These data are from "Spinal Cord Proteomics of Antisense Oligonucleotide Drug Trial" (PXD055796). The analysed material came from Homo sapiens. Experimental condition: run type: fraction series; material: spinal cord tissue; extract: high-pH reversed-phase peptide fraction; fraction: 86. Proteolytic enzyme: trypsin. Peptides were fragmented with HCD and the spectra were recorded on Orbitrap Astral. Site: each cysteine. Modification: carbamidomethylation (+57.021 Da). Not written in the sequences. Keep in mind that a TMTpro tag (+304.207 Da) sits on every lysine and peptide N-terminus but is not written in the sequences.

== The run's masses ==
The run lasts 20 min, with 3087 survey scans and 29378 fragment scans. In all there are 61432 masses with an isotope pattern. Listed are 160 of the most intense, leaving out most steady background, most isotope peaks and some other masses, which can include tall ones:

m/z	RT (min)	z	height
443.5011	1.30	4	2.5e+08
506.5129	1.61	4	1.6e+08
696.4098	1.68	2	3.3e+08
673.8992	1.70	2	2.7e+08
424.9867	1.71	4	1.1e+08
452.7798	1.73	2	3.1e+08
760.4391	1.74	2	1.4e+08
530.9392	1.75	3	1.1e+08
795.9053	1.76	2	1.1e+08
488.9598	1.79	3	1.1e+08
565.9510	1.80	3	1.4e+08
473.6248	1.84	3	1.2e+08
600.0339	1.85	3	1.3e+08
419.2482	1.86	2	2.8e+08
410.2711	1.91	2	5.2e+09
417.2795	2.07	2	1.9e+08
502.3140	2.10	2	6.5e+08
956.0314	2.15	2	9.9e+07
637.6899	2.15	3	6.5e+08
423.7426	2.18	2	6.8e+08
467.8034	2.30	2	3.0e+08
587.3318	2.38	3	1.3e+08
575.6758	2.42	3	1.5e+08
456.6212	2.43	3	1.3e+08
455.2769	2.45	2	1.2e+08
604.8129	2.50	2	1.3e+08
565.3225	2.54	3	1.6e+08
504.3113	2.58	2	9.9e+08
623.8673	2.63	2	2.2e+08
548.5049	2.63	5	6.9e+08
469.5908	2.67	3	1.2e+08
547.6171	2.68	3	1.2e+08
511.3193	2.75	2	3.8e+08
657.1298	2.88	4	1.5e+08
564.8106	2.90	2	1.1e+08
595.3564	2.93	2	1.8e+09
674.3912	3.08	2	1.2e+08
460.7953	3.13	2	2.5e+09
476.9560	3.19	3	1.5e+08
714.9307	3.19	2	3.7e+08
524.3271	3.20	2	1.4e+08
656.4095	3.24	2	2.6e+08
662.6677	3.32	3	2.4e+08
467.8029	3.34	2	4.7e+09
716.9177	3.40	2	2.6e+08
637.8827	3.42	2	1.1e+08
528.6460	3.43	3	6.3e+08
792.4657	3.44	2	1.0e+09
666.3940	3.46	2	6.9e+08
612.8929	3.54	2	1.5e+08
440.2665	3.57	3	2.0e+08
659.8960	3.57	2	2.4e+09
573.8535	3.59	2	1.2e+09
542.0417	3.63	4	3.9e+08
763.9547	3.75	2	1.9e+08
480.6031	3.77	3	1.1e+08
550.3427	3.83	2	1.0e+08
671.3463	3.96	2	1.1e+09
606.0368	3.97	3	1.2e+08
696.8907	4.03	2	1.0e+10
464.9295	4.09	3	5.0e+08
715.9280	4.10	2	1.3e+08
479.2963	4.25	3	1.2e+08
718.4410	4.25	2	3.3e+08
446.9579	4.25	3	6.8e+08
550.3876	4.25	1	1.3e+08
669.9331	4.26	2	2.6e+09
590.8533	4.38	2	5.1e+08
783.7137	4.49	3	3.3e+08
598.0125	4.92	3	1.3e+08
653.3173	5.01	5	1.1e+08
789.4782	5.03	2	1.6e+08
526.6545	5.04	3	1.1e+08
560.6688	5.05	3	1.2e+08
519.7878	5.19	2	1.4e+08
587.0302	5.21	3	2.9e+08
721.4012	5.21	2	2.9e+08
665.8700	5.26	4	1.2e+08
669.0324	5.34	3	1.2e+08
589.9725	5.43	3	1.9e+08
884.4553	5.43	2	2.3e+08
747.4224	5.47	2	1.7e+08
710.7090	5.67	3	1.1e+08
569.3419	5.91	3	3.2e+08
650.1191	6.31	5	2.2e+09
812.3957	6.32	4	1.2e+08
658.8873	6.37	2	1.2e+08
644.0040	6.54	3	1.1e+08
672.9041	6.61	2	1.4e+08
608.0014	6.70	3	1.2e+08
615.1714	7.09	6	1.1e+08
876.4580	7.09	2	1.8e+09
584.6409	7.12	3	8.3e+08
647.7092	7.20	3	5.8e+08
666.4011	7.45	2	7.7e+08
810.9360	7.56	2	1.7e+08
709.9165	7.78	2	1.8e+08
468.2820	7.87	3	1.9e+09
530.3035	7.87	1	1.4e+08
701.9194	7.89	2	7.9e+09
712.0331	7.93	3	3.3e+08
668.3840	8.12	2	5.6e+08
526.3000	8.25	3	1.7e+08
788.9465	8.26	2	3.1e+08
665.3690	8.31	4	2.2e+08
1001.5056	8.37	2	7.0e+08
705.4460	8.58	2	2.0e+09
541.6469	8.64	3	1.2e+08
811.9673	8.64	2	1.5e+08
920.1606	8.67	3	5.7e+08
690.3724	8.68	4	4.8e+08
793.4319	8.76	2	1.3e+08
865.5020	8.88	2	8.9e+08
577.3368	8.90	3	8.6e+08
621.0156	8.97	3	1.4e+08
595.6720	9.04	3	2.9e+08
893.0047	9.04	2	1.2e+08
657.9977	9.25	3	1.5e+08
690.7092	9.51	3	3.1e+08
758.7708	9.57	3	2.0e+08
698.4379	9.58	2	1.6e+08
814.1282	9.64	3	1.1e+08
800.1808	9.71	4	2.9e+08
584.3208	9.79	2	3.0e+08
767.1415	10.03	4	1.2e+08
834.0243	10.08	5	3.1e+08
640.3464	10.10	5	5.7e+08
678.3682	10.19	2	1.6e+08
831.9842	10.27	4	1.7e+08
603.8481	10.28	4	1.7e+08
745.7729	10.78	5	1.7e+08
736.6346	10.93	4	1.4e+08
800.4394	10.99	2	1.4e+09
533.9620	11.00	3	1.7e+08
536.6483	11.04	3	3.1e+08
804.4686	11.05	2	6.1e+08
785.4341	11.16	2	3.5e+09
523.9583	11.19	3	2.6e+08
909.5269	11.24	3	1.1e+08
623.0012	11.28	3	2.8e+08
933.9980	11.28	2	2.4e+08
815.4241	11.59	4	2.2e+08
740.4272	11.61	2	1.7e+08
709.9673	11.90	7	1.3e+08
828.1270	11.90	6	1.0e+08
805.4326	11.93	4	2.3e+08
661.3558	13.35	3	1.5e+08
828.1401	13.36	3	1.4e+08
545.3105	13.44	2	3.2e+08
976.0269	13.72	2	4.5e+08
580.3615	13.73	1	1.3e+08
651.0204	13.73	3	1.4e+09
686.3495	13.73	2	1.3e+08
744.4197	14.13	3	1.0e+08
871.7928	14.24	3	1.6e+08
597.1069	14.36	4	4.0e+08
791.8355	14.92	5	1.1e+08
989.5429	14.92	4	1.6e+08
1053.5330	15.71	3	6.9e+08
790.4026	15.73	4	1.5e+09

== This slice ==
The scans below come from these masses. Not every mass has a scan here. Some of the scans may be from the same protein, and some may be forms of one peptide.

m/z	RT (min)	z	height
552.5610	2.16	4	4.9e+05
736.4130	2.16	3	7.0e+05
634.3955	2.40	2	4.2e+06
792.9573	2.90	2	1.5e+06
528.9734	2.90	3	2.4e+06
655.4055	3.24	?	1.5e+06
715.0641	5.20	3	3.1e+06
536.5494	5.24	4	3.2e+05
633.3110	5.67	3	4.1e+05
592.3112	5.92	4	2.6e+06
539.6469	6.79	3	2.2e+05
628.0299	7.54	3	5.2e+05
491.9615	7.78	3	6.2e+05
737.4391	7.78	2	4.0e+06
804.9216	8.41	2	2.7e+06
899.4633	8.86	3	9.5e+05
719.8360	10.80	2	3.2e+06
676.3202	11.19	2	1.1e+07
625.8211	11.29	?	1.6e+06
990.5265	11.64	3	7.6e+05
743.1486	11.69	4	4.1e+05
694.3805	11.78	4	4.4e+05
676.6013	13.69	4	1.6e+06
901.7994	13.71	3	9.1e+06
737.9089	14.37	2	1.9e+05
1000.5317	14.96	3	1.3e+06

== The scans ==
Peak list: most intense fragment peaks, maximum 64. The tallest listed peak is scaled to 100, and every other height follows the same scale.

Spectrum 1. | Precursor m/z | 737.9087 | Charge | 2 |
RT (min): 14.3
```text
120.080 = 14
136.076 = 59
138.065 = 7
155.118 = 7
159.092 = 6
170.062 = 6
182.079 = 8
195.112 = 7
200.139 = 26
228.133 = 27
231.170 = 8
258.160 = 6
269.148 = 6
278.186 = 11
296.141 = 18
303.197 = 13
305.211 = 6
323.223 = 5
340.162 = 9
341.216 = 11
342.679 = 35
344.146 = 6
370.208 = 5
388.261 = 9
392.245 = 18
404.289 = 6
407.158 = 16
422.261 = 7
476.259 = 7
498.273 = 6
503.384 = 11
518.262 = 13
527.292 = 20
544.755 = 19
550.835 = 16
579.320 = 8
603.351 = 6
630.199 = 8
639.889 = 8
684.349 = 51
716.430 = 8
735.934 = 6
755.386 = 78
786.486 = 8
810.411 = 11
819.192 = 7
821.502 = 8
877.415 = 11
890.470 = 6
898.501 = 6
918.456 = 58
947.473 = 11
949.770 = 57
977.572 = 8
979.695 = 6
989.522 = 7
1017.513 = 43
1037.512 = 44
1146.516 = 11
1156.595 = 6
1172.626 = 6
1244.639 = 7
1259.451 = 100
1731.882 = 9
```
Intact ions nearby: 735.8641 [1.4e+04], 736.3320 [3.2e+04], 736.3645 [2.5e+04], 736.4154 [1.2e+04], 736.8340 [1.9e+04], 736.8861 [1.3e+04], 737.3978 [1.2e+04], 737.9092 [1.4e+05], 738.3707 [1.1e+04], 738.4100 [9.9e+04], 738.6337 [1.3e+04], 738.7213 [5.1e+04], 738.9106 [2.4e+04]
Top candidate: SYEAYVLNIV
How sure: confident
Fragment ions:
immonium Y	136.076
y2	231.170
whole tag	305.211
internal LNI	341.216
b1	392.245
b3	684.349
b4	755.386
b5	918.456
a6	989.522
b6	1017.513
b8	1244.639

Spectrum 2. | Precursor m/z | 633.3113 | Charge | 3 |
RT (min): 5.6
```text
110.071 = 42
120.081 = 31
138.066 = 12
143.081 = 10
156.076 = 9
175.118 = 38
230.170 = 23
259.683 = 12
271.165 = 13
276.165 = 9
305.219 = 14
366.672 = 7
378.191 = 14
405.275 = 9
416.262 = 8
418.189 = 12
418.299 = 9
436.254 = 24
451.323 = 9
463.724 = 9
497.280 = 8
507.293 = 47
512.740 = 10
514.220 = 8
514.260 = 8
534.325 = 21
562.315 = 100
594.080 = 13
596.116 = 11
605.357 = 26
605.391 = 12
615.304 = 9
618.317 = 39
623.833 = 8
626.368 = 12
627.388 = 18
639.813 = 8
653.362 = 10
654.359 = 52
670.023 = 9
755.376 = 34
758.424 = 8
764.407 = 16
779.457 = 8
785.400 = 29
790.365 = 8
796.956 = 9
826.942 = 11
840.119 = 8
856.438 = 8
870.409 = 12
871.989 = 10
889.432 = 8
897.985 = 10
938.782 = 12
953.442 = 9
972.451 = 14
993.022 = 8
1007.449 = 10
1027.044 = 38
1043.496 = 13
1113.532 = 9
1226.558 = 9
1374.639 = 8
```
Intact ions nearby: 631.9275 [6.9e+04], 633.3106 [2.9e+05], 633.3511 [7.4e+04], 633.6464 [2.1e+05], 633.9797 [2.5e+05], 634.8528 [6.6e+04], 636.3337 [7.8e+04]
Top candidate: MAFMAATDHSDQLR
How sure: confident
Fragment ions:
immonium H	110.071
immonium F	120.081
internal AA	143.081
y1	175.118
y6++	378.191
y3	416.262
b1	436.254
b2	507.293
y9-H2O++	512.740
y4-NH3	514.260
y5	618.317
a3	626.368
b3	654.359
y6	755.376
b4	785.400
b5	856.438
y7	870.409
y8-H2O	953.442
y10	1113.532
y11-H2O	1226.558

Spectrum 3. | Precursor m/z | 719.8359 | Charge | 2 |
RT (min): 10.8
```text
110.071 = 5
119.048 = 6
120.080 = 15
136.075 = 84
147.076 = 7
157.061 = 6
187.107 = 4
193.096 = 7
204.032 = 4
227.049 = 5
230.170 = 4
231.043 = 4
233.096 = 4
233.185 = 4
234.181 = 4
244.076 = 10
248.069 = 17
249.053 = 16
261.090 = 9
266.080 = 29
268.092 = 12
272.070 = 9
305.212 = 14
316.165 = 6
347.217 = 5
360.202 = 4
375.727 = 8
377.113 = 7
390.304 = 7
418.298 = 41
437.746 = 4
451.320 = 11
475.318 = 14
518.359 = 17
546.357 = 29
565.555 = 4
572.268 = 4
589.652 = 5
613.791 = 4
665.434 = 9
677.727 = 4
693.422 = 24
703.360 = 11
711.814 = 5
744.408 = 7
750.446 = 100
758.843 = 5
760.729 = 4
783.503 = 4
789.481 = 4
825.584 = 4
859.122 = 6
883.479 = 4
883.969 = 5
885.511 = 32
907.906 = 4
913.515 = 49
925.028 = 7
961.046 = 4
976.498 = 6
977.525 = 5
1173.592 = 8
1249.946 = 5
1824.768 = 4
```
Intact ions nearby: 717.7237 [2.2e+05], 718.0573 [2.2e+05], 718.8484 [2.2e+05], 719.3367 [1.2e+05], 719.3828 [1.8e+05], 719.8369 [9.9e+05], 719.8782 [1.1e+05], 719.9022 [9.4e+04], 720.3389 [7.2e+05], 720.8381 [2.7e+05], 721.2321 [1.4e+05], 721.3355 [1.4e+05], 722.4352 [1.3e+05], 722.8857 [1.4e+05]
Top candidate: IGAFGYMECS
How sure: confident
Fragment ions:
immonium F	120.080
immonium Y	136.075
internal ME-CO	233.096
y2-H2O	248.069
internal ME	261.090
y2	266.080
whole tag	305.212
y3-H2O	377.113
a1	390.304
b1	418.298
b2	475.318
a3	518.359
b3	546.357
a4	665.434
b4	693.422
b5	750.446
a6	885.511
b6	913.515
b8	1173.592

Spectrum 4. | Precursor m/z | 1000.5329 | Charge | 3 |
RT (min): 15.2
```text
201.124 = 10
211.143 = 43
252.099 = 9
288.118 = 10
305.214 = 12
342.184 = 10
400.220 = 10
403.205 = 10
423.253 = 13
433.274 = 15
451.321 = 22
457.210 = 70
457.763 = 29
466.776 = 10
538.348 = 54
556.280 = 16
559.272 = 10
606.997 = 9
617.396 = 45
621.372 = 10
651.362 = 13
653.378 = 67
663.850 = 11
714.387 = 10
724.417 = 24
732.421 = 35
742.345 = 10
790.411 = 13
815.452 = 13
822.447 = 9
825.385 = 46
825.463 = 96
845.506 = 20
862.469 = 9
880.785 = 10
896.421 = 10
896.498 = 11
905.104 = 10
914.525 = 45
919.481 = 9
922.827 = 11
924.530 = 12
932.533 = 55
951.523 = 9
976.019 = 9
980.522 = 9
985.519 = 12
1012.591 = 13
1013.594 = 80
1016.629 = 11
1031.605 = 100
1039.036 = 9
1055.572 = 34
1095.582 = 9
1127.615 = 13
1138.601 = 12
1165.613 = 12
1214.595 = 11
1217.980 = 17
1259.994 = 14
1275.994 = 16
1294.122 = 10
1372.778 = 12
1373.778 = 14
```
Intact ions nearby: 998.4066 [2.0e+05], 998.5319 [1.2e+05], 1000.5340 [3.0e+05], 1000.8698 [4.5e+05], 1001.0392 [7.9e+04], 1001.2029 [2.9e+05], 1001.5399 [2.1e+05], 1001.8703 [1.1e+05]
Top candidate: QALDLSVPLMDVGETAMVTADSK
How sure: confident
Fragment ions:
internal LS	201.124
internal PL	211.143
internal GET	288.118
whole tag	305.214
internal PLM	342.184
b1	433.274
y1	451.321
internal PLMD	457.210
y2	538.348
internal PLMDV	556.280
b3	617.396
y3	653.378
y4	724.417
b4	732.421
y5	825.463
b5	845.506
b6-H2O	914.525
y6	924.530
b6	932.533
b7-H2O	1013.594
b7	1031.605
y7	1055.572
b10	1372.778
b10 isotope	1373.778

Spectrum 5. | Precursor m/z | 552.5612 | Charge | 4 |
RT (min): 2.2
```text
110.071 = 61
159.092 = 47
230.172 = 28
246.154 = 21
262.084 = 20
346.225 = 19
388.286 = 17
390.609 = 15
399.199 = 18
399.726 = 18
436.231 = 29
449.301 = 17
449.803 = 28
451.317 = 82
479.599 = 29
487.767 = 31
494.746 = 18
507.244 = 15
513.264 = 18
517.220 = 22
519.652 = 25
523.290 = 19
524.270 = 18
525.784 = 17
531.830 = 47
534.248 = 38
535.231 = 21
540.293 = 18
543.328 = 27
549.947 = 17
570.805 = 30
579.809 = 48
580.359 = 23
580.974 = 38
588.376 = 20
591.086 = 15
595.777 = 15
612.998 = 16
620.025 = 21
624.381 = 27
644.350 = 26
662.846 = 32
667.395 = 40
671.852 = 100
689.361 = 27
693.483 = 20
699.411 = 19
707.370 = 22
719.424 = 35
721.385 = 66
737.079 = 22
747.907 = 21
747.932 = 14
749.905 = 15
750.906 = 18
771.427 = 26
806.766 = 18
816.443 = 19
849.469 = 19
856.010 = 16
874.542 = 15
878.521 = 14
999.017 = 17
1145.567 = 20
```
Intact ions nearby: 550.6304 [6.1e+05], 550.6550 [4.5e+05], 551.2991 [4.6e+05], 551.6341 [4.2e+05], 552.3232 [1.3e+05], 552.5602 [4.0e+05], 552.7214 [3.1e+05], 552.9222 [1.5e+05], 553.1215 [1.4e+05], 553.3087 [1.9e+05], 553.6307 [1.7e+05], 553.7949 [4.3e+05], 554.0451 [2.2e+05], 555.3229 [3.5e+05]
Top candidate: AGGGRPSSPSPSVVSEK
How sure: probable
Fragment ions:
y1	451.317
b8++	487.767
b10-H2O++	570.805
b10++	579.809
y2	580.359
b12-H2O++	662.846
y3	667.395
b12++	671.852
b13++	721.385

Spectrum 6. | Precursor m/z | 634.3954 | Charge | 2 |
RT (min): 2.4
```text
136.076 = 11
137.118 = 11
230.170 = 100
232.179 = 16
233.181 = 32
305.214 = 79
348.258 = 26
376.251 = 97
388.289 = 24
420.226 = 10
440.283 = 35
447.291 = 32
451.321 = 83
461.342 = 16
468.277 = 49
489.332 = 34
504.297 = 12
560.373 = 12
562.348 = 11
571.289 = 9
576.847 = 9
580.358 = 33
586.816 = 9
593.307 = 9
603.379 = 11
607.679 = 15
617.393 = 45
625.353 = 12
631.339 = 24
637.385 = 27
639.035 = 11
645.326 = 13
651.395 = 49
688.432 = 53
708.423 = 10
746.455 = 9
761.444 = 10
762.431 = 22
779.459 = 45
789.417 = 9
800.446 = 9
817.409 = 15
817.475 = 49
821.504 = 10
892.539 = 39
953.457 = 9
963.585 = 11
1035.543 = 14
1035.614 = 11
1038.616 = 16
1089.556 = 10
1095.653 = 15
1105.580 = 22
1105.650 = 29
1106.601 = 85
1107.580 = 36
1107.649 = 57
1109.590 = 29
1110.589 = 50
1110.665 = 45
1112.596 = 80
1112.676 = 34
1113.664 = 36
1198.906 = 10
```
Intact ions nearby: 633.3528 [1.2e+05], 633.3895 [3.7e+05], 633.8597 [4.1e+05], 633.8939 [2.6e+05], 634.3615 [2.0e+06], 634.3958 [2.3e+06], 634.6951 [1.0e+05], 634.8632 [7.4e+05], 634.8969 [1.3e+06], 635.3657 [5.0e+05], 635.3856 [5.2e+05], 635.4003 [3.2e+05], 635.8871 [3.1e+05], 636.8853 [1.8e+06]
Top candidate: ALGAAEK
How sure: probable
Fragment ions:
whole tag	305.214
a1	348.258
b1	376.251
y1	451.321
a2	461.342
b2	489.332
y2-H2O	562.348
y2	580.358
b4	617.393
y3	651.395
b5	688.432
y5-H2O	761.444
y5-NH3	762.431
y5	779.459
b6	817.475
y6	892.539

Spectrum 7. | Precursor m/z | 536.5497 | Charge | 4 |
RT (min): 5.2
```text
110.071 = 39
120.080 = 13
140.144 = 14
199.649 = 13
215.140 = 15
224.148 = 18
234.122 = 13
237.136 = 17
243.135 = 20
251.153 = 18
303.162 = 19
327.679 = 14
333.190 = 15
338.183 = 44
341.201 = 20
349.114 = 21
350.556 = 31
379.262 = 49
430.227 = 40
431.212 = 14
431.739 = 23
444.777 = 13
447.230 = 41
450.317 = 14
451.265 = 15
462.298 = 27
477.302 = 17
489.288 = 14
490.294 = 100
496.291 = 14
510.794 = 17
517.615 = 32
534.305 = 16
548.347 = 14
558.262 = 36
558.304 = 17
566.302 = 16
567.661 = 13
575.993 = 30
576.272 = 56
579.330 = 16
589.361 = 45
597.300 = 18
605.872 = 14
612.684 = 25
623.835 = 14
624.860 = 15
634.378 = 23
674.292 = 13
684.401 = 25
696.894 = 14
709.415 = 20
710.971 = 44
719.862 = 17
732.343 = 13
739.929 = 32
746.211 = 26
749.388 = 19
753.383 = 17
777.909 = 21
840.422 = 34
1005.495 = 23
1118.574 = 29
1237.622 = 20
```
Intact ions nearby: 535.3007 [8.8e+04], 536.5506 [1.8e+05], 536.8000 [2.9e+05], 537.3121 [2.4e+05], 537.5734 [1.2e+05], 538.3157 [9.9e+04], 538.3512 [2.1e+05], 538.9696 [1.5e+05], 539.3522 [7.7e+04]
Top candidate: GQVVTVHLQTSLENGTR
How sure: confident
Fragment ions:
immonium H	110.071
y3	333.190
internal TVH	338.183
internal LQTS	430.227
internal TSLE	431.212
y4	447.230
internal TVHL	451.265
a2	462.298
b2	490.294
y5-H2O	558.262
y5	576.272
b3	589.361
b10++	684.401
y13-NH3++	719.862
y14++	777.909
y9	1005.495
y10	1118.574
y11-H2O	1237.622

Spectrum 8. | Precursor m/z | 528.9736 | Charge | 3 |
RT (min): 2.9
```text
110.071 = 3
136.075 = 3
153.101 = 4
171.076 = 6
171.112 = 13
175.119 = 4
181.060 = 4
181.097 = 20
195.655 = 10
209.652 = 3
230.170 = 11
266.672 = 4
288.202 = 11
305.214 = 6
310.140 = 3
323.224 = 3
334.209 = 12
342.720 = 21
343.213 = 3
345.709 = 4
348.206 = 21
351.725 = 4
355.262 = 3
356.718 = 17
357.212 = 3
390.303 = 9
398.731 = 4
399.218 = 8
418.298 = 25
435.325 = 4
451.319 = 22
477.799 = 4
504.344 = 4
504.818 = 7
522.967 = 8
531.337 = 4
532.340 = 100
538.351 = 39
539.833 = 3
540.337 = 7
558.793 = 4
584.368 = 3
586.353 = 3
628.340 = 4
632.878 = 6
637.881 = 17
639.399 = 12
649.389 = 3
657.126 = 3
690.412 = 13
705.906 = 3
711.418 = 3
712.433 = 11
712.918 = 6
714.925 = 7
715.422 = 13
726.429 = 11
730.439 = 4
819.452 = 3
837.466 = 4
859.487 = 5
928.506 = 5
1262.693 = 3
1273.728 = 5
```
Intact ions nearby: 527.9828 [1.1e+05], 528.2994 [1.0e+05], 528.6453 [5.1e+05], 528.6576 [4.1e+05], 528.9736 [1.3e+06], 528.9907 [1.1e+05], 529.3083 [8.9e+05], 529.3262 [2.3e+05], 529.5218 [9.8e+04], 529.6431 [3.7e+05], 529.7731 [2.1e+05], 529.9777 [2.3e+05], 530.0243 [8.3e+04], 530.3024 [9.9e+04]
Top candidate: INPTESTSK
How sure: confident
Fragment ions:
whole tag	305.214
a1	390.303
b1	418.298
y1	451.319
a2	504.344
precursor-H2O+++	522.967
b2	532.340
y2	538.351
y3	639.399
b4-H2O	712.433
y4	726.429
b4	730.439
y5-H2O	837.466
b5	859.487
b6-H2O	928.506

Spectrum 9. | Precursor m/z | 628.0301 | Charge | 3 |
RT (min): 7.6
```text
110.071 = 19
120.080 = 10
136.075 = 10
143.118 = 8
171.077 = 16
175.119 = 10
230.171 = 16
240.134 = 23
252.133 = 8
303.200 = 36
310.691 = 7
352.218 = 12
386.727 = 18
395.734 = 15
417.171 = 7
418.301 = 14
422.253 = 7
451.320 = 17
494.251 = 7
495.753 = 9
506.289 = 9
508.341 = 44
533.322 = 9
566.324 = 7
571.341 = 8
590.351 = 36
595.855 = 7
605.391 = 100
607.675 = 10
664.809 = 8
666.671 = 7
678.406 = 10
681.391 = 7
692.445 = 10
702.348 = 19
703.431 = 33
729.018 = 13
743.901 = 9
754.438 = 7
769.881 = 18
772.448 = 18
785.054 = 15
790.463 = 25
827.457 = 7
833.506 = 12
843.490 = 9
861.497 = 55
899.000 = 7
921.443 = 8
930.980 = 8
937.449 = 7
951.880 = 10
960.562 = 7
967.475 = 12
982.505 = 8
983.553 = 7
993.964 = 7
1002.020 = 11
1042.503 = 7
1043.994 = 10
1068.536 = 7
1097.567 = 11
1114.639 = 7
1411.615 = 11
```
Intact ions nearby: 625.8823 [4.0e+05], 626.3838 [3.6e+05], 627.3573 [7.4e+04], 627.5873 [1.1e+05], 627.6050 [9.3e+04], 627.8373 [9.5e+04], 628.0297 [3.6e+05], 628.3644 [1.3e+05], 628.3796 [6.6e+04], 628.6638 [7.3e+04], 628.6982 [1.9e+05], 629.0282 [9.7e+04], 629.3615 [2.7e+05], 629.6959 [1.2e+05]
Top candidate: LGDISAVSTEPGK
How sure: confident
Fragment ions:
y3++	303.200
b1	418.301
y1	451.320
y2	508.341
b3	590.351
y3	605.391
b4	703.431
b5-H2O	772.448
b5	790.463
a6	833.506
b6-H2O	843.490
b6	861.497
b7	960.562

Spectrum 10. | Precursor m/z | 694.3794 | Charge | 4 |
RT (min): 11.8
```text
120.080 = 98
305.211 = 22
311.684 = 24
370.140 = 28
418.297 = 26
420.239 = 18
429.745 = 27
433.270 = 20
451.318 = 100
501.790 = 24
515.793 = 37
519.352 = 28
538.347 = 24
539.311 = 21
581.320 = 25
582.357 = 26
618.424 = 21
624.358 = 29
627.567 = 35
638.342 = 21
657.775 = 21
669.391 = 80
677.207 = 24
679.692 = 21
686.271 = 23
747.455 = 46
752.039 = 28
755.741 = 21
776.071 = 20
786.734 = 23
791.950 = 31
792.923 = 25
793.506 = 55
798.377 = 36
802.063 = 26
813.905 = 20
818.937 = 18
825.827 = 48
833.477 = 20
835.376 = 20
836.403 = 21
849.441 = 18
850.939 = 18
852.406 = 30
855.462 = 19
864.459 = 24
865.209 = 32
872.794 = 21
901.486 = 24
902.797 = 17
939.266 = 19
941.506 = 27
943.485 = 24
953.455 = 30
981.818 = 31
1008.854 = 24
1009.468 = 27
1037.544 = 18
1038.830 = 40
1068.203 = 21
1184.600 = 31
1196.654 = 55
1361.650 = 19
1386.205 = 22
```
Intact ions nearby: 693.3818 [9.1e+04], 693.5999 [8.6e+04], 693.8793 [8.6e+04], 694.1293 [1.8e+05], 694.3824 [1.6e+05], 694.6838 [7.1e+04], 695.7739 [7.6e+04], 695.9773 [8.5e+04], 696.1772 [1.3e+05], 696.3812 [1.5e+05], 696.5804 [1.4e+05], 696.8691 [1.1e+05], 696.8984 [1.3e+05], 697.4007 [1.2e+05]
Top candidate: LTVEEATASVSEGGGLQGISMK picked at isotope +2
How sure: probable
Fragment ions:
whole tag	305.211
b1	418.297
y1	451.318
y2	582.357
y3	669.391
b4	747.455
y14-NH3++	818.937

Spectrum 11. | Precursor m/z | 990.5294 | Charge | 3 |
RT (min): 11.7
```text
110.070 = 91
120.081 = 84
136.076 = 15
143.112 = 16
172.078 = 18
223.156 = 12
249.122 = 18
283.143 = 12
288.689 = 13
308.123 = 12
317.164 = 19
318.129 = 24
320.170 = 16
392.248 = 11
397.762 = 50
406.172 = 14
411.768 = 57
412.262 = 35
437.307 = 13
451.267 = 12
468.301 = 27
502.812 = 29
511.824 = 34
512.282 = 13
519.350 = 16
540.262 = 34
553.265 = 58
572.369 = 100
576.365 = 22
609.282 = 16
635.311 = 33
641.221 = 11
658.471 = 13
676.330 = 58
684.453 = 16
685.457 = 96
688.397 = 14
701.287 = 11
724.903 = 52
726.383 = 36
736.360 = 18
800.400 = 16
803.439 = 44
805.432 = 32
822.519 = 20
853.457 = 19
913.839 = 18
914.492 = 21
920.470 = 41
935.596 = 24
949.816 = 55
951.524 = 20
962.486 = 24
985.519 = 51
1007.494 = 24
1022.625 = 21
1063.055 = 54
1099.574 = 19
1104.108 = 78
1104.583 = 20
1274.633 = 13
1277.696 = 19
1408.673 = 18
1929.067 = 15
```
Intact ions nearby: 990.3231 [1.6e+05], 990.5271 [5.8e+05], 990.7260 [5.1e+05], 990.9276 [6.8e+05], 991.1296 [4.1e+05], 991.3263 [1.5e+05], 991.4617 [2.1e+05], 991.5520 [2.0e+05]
Top candidate: GPLLHISPAEELYFGSTESGEK
How sure: probable
Fragment ions:
immonium H	110.070
immonium F	120.081
immonium Y	136.076
internal STE	318.129
b5++	411.768
internal LHIS	451.267
b6++	468.301
b7-H2O++	502.812
b7++	511.824
internal PAEEL	540.262
internal ELYF	553.265
b3	572.369
b4	685.457
b11++	724.903
b5	822.519
y5	853.457
b6	935.596
b7	1022.625
y10	1408.673
b15	1929.067

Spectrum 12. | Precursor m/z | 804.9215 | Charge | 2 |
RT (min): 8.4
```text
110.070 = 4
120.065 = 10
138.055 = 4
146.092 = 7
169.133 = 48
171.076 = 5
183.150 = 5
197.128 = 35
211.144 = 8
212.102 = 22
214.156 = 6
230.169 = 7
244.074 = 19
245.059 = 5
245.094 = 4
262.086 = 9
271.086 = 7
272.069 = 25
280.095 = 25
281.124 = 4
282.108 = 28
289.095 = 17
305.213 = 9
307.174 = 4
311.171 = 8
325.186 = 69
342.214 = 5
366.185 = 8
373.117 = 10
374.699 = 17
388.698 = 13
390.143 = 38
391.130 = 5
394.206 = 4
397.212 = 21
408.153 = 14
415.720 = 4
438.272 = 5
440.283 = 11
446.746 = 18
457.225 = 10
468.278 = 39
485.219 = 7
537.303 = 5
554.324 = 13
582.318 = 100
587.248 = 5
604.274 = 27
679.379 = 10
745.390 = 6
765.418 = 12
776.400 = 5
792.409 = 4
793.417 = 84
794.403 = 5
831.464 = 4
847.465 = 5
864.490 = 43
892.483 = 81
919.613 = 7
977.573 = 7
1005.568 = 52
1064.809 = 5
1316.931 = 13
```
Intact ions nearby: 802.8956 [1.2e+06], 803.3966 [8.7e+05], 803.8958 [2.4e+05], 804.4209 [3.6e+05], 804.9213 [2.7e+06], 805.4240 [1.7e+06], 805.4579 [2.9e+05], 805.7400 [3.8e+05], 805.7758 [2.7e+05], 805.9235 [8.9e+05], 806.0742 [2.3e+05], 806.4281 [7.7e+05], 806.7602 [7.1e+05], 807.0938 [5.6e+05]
Top candidate: YNPNVLPVQCT
How sure: confident
Fragment ions:
y1	120.065
internal PV-CO	169.133
internal LP-CO	183.150
internal PV	197.128
internal LP	211.144
internal NP	212.102
y2-H2O	262.086
y2	280.095
internal QC	289.095
whole tag	305.213
internal PNV	311.171
internal PVQ	325.186
y3-H2O	390.143
y3-NH3	391.130
y3	408.153
internal LPVQ	438.272
a1	440.283
b1	468.278
internal PVQC	485.219
a2	554.324
b2	582.318
y5-NH3	587.248
y5	604.274
b3	679.379
a4	765.418
b4	793.417
a5	864.490
b5	892.483
a6	977.573
b6	1005.568

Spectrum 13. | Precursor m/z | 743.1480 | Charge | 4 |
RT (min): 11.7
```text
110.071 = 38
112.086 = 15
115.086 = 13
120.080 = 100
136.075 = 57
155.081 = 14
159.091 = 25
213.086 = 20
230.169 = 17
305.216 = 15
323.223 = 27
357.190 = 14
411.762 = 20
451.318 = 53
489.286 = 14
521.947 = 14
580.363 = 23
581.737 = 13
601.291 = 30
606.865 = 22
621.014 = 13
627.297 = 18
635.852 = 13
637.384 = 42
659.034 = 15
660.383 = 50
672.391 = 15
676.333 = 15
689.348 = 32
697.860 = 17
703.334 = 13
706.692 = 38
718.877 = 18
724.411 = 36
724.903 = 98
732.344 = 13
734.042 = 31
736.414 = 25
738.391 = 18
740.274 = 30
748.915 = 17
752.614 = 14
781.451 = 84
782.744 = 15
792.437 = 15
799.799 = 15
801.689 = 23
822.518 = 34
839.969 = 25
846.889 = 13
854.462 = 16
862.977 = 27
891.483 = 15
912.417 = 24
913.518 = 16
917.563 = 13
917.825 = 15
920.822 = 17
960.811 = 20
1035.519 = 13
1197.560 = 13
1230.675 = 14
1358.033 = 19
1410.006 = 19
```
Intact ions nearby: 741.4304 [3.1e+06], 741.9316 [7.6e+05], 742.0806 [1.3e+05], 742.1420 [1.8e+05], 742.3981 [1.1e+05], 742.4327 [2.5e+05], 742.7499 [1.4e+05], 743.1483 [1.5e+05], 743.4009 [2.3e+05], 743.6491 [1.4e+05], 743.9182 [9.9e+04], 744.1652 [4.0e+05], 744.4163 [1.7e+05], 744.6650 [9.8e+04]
The same neutral mass as scan 11, in a different charge state and at about the same time. Shared peaks include that scan's b5, b5++ and b11++.
Top candidate: GPLLHISPAEELYFGSTESGEK
How sure: probable
Fragment ions:
immonium H	110.071
immonium F	120.080
immonium Y	136.075
whole tag	305.216
b5++	411.762
y1	451.318
y2	580.363
y3	637.384
b10++	660.383
y4	724.411
b11++	724.903
b12++	781.451
b5	822.518
b13++	862.977

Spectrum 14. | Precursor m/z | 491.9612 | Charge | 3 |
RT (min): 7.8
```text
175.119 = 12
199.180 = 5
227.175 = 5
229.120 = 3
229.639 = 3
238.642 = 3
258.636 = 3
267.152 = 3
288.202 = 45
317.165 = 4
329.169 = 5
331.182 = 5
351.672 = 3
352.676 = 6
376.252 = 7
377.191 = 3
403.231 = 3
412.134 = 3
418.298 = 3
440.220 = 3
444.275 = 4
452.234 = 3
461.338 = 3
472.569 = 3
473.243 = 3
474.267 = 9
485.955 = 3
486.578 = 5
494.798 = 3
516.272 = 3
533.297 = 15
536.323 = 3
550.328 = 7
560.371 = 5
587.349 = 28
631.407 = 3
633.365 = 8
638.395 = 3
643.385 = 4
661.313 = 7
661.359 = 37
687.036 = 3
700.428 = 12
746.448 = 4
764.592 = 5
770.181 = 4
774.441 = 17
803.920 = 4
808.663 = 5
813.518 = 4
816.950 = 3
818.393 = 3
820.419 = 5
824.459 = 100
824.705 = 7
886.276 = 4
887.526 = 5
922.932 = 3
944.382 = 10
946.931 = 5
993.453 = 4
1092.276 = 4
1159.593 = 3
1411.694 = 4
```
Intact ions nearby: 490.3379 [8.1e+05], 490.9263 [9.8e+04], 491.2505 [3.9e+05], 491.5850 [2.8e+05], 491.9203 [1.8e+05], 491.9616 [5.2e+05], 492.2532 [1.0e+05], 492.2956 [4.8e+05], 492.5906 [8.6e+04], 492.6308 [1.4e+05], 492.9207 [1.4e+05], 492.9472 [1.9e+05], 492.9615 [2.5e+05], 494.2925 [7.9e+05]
Top candidate: NGGQILIADLR
How sure: confident
Fragment ions:
y1	175.119
y2	288.202
y3	403.231
y4	474.267
precursor-H2O+++	485.955
b3-NH3	516.272
b3	533.297
y5	587.349
a4	633.365
b4	661.359
y6	700.428
a5	746.448
b5	774.441
y7	813.518
b6	887.526

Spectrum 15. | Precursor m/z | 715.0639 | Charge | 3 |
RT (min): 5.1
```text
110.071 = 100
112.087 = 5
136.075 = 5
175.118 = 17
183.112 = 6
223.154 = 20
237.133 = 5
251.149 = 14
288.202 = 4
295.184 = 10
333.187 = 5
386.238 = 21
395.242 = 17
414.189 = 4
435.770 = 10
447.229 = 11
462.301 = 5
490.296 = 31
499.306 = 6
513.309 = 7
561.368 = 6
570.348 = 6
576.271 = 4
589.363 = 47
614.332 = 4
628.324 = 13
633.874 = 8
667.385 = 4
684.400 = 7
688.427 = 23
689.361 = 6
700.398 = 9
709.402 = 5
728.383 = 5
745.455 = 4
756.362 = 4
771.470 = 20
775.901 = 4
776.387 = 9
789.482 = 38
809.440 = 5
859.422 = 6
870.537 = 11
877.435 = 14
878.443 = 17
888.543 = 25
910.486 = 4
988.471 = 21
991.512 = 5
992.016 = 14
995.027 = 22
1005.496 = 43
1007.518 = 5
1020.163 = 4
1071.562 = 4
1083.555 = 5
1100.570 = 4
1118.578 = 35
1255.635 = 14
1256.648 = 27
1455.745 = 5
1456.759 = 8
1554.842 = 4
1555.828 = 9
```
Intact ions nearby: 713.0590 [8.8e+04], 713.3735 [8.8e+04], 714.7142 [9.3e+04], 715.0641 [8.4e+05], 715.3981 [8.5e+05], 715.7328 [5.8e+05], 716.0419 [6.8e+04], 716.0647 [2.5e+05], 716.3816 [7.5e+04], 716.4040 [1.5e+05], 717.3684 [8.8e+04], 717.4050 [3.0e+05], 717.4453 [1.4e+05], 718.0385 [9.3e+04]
Same neutral mass as scan 7, in a different charge state and at about the same time. The peaks in common include scan 7's b2, b3, b10++, y3, y4, y5, y9 and y10.
Top candidate: GQVVTVHLQTSLENGTR
How sure: confident
Fragment ions:
immonium H	110.071
immonium R-NH3	112.087
y1	175.118
internal HL-CO	223.154
internal VH	237.133
internal HL	251.149
y3	333.187
y4	447.229
a2	462.301
b2	490.296
b7++	513.309
a3	561.368
y5	576.271
b3	589.363
y11++	628.324
b9++	633.874
b10++	684.400
b4	688.427
y6	689.361
y13++	728.383
b5-H2O	771.470
y7	776.387
b5	789.482
y8-H2O	859.422
b6-H2O	870.537
y8	877.435
b6	888.543
y9-NH3	988.471
y9	1005.496
y10-H2O	1100.570
y10	1118.578
y11	1255.635
y13	1455.745
y13 isotope	1456.759
y14	1554.842

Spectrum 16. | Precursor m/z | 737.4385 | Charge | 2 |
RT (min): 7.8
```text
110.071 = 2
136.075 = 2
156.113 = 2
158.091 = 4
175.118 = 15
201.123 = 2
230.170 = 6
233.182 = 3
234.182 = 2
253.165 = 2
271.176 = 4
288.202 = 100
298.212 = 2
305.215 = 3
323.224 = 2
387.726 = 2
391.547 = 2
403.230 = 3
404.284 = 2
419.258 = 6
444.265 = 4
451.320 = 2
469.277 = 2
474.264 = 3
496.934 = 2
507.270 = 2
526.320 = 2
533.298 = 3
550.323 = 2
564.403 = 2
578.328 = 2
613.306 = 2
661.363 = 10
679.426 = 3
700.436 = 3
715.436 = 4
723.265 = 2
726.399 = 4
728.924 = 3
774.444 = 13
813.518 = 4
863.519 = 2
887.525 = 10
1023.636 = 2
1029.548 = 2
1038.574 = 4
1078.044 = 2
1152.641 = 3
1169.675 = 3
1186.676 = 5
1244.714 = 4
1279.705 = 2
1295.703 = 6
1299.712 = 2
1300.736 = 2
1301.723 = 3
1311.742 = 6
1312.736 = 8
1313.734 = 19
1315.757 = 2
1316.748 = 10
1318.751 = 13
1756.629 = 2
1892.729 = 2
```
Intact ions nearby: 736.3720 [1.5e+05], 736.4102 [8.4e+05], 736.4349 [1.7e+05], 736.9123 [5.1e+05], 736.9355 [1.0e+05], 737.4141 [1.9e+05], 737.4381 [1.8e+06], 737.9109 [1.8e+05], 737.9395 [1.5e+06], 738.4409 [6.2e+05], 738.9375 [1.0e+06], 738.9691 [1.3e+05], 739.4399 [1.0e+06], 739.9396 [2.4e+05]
Same neutral mass as scan 14, in a different charge state and at about the same time. The peaks in common include scan 14's b5, b6, y1, y2, y3, y4, y6 and y7.
Top candidate: NGGQILIADLR
How sure: confident
Fragment ions:
y1-NH3	158.091
y1	175.118
y2-NH3	271.176
y2	288.202
internal LIA	298.212
whole tag	305.215
y3	403.230
b1	419.258
y4	474.264
b3	533.298
b4	661.363
y6	700.436
precursor-NH3++	728.924
b5	774.444
y7	813.518
b6	887.525
b9	1186.676

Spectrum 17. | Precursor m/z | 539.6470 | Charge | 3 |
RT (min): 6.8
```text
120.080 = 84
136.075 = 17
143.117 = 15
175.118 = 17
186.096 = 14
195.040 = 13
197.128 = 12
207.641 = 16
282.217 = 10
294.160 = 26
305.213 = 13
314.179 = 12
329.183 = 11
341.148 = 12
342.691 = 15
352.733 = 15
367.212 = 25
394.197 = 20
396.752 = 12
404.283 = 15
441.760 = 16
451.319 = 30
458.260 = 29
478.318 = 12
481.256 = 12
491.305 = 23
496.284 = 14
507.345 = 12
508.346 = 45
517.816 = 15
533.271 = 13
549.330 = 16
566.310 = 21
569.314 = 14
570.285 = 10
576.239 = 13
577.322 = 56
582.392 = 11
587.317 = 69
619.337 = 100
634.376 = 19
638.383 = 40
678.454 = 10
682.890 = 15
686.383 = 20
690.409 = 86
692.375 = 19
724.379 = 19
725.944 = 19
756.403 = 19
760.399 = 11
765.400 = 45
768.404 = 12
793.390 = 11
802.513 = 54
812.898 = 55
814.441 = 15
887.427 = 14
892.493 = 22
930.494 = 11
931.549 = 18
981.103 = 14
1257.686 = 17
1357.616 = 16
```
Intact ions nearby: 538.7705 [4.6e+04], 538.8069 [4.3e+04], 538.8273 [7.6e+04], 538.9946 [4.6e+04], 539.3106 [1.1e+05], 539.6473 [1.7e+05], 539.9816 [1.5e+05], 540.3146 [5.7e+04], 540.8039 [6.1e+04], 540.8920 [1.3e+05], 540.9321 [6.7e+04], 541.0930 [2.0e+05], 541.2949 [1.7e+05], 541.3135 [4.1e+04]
Top candidate: QGSLIQVPSVER
How sure: confident
Fragment ions:
y1	175.118
y5++	294.160
whole tag	305.213
a3	549.330
y5-NH3	570.285
b3	577.322
y5	587.317
y6	686.383
b4	690.409
y7	814.441
b6	931.549

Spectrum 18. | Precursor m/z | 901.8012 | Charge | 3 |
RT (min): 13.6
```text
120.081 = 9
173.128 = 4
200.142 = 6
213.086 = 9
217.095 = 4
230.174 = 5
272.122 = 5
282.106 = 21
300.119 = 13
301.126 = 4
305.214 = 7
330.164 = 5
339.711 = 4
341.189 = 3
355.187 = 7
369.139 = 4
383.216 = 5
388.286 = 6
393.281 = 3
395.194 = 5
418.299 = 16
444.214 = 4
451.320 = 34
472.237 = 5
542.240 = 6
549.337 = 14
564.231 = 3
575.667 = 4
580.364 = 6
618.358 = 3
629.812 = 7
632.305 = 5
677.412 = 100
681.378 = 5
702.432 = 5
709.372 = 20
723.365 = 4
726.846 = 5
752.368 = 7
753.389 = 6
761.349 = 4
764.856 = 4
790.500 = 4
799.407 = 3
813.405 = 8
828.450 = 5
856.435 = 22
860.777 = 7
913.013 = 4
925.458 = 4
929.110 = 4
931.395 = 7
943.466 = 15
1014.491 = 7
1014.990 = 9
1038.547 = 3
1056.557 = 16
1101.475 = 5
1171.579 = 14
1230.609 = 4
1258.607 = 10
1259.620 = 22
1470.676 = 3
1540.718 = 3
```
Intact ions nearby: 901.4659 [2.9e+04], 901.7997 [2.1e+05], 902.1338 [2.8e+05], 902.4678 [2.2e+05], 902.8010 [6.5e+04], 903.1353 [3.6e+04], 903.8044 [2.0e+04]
Top candidate: LMCFSIDSPDSLENIPEK
How sure: confident
Fragment ions:
immonium F	120.081
internal PD	213.086
internal DSP-H2O	282.106
internal DSP	300.119
whole tag	305.214
internal SLE	330.164
b1	418.299
y1	451.320
b2	549.337
y2	580.364
y3	677.412
a3	681.378
b3	709.372
y4	790.500
b4	856.435
b5-H2O	925.458
b5	943.466
b6-H2O	1038.547
b6	1056.557
b7	1171.579
a8	1230.609
b8	1258.607
b10	1470.676

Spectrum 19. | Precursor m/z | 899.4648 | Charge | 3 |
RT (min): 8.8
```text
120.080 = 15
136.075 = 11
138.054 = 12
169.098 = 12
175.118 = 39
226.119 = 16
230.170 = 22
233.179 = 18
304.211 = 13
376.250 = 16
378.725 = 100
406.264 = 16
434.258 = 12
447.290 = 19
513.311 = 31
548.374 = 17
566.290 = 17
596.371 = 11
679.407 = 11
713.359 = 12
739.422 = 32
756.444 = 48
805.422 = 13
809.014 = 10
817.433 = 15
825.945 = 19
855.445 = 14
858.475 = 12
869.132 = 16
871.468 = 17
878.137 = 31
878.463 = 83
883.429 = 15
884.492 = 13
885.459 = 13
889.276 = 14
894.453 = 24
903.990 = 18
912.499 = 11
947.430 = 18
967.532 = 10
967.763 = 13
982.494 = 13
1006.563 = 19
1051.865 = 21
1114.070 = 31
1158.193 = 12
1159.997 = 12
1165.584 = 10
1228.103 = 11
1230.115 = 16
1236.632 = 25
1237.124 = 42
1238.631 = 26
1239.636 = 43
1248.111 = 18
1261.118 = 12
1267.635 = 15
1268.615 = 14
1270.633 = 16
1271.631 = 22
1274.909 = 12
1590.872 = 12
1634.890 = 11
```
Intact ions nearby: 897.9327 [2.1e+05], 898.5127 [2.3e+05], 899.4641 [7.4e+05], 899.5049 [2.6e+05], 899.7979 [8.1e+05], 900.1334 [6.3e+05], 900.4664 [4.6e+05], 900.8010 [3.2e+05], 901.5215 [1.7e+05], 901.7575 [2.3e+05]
Top candidate: TCFSM[+15.9949]VPALQQELDSRPQLR
How sure: probable
Fragment ions:
immonium F	120.080
y1	175.118
y6++	378.725
b1	406.264
y4	513.311
b2	566.290
b3	713.359
y6-NH3	739.422
y6	756.444
y14-NH3++	817.433
y14++	825.945
y7	871.468
b5-CH4SO	883.429
b5	947.430
y8-NH3	967.532
b6-CH4SO	982.494

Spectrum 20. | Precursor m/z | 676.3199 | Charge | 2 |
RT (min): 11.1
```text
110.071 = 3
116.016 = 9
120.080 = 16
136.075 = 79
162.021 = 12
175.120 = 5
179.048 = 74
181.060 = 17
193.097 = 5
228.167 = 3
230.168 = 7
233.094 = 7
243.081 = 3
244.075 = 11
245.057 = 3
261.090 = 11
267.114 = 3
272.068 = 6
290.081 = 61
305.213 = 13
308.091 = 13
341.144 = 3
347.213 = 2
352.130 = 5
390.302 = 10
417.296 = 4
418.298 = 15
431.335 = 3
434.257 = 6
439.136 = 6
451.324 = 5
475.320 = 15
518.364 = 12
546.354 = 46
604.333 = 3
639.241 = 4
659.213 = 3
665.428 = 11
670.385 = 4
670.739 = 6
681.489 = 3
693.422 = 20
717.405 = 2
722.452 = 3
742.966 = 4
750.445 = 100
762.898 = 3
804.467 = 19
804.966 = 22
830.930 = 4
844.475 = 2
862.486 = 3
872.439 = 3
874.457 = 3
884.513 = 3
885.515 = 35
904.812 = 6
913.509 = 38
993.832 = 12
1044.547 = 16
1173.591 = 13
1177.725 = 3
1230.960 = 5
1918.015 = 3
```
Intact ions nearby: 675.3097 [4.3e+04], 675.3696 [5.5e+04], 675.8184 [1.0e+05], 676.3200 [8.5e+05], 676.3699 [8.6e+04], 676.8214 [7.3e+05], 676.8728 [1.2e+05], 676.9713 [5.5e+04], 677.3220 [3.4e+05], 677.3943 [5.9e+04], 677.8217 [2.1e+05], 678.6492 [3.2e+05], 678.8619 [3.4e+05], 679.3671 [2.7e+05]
Compared with scan 3, the neutral mass is about 87.03 Da lighter. The peaks in common include that scan's b1, b2, b3, b4, b5, b6 and b8. Shifted by that mass: that scan's y2 to 179.048 (y1 here).
Top candidate: IGAFGYMEC
How sure: confident
Fragment ions:
immonium F	120.080
immonium Y	136.075
y1	179.048
internal ME-CO	233.094
internal ME-H2O	243.081
internal ME	261.090
y2-H2O	290.081
whole tag	305.213
y2	308.091
internal GYM	352.130
a1	390.302
b1	418.298
y3	439.136
b2	475.320
a3	518.364
b3	546.354
y5	659.213
a4	665.428
b4	693.422
a5	722.452
b5	750.445
a6	885.515
b6	913.509
b7	1044.547
b8	1173.591

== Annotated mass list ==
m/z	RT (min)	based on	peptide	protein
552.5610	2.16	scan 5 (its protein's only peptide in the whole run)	AGGGRPSSPSPSVVSEK	CADPS (rests on one peptide)
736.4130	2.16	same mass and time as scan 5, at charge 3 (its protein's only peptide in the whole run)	AGGGRPSSPSPSVVSEK	CADPS (rests on one peptide)
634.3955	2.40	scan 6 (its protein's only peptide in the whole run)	ALGAAEK	TNIP1 (or a close relative) (rests on one peptide)
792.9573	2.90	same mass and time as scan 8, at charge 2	INPTESTSK	MOSPD2
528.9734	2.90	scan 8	INPTESTSK	MOSPD2
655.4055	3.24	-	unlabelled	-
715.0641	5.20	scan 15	GQVVTVHLQTSLENGTR	FKBP8
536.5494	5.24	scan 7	GQVVTVHLQTSLENGTR	FKBP8
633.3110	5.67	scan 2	MAFMAATDHSDQLR	HEATR5A
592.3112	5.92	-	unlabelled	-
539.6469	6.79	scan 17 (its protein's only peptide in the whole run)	QGSLIQVPSVER	RASGRF2 (rests on one peptide)
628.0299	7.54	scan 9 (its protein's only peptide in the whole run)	LGDISAVSTEPGK	PLEKHM2 (rests on one peptide)
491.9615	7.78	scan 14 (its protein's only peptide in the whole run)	NGGQILIADLR	SEC13 (rests on one peptide)
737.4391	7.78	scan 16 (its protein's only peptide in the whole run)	NGGQILIADLR	SEC13 (rests on one peptide)
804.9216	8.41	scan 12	YNPNVLPVQCT	ATP1B1
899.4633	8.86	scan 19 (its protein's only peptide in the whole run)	TCFSM[+15.9949]VPALQQELDSRPQLR	ISOC2 (rests on one peptide)
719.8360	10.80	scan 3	IGAFGYMECS	RHOA
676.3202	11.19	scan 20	IGAFGYMEC	RHOA
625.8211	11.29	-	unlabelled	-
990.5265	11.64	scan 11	GPLLHISPAEELYFGSTESGEK	MOSPD2
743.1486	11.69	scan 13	GPLLHISPAEELYFGSTESGEK	MOSPD2
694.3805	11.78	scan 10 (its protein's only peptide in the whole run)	LTVEEATASVSEGGGLQGISMK picked at isotope +2	CADPS (rests on one peptide)
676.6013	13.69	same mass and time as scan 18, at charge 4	LMCFSIDSPDSLENIPEK	RHOA (or a close relative)
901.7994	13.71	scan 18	LMCFSIDSPDSLENIPEK	RHOA (or a close relative)
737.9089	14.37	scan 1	SYEAYVLNIV	ATP1B1
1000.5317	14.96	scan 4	QALDLSVPLMDVGETAMVTADSK	FKBP8

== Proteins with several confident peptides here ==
- Scans 1 and 12: 2 peptides of Sodium/potassium-transporting ATPase subunit beta-1 (ATP1B1, P05026). These scans cover residues 97-106 and 204-214 of its 303 residues.
- Scans 3, 18 and 20: 3 peptides of Transforming protein RhoA (RHOA, P61586). These scans cover residues 81-98 and 151-160 of its 193 residues. 1 of the peptides could also come from a close relative.
- Scans 4, 7 and 15: 2 peptides of Peptidyl-prolyl cis-trans isomerase FKBP8 (FKBP8, Q14318). These scans cover residues 120-136 and 154-176 of its 412 residues.
- Scans 5 and 10: 2 peptides of Calcium-dependent secretion activator 1 (CADPS, Q9ULU8). These scans cover residues 84-100 and 1322-1343 of its 1353 residues.
- Scans 8, 11 and 13: 2 peptides of Motile sperm domain-containing protein 2 (MOSPD2, Q8NHP6). These scans cover residues 294-302 and 325-346 of its 518 residues.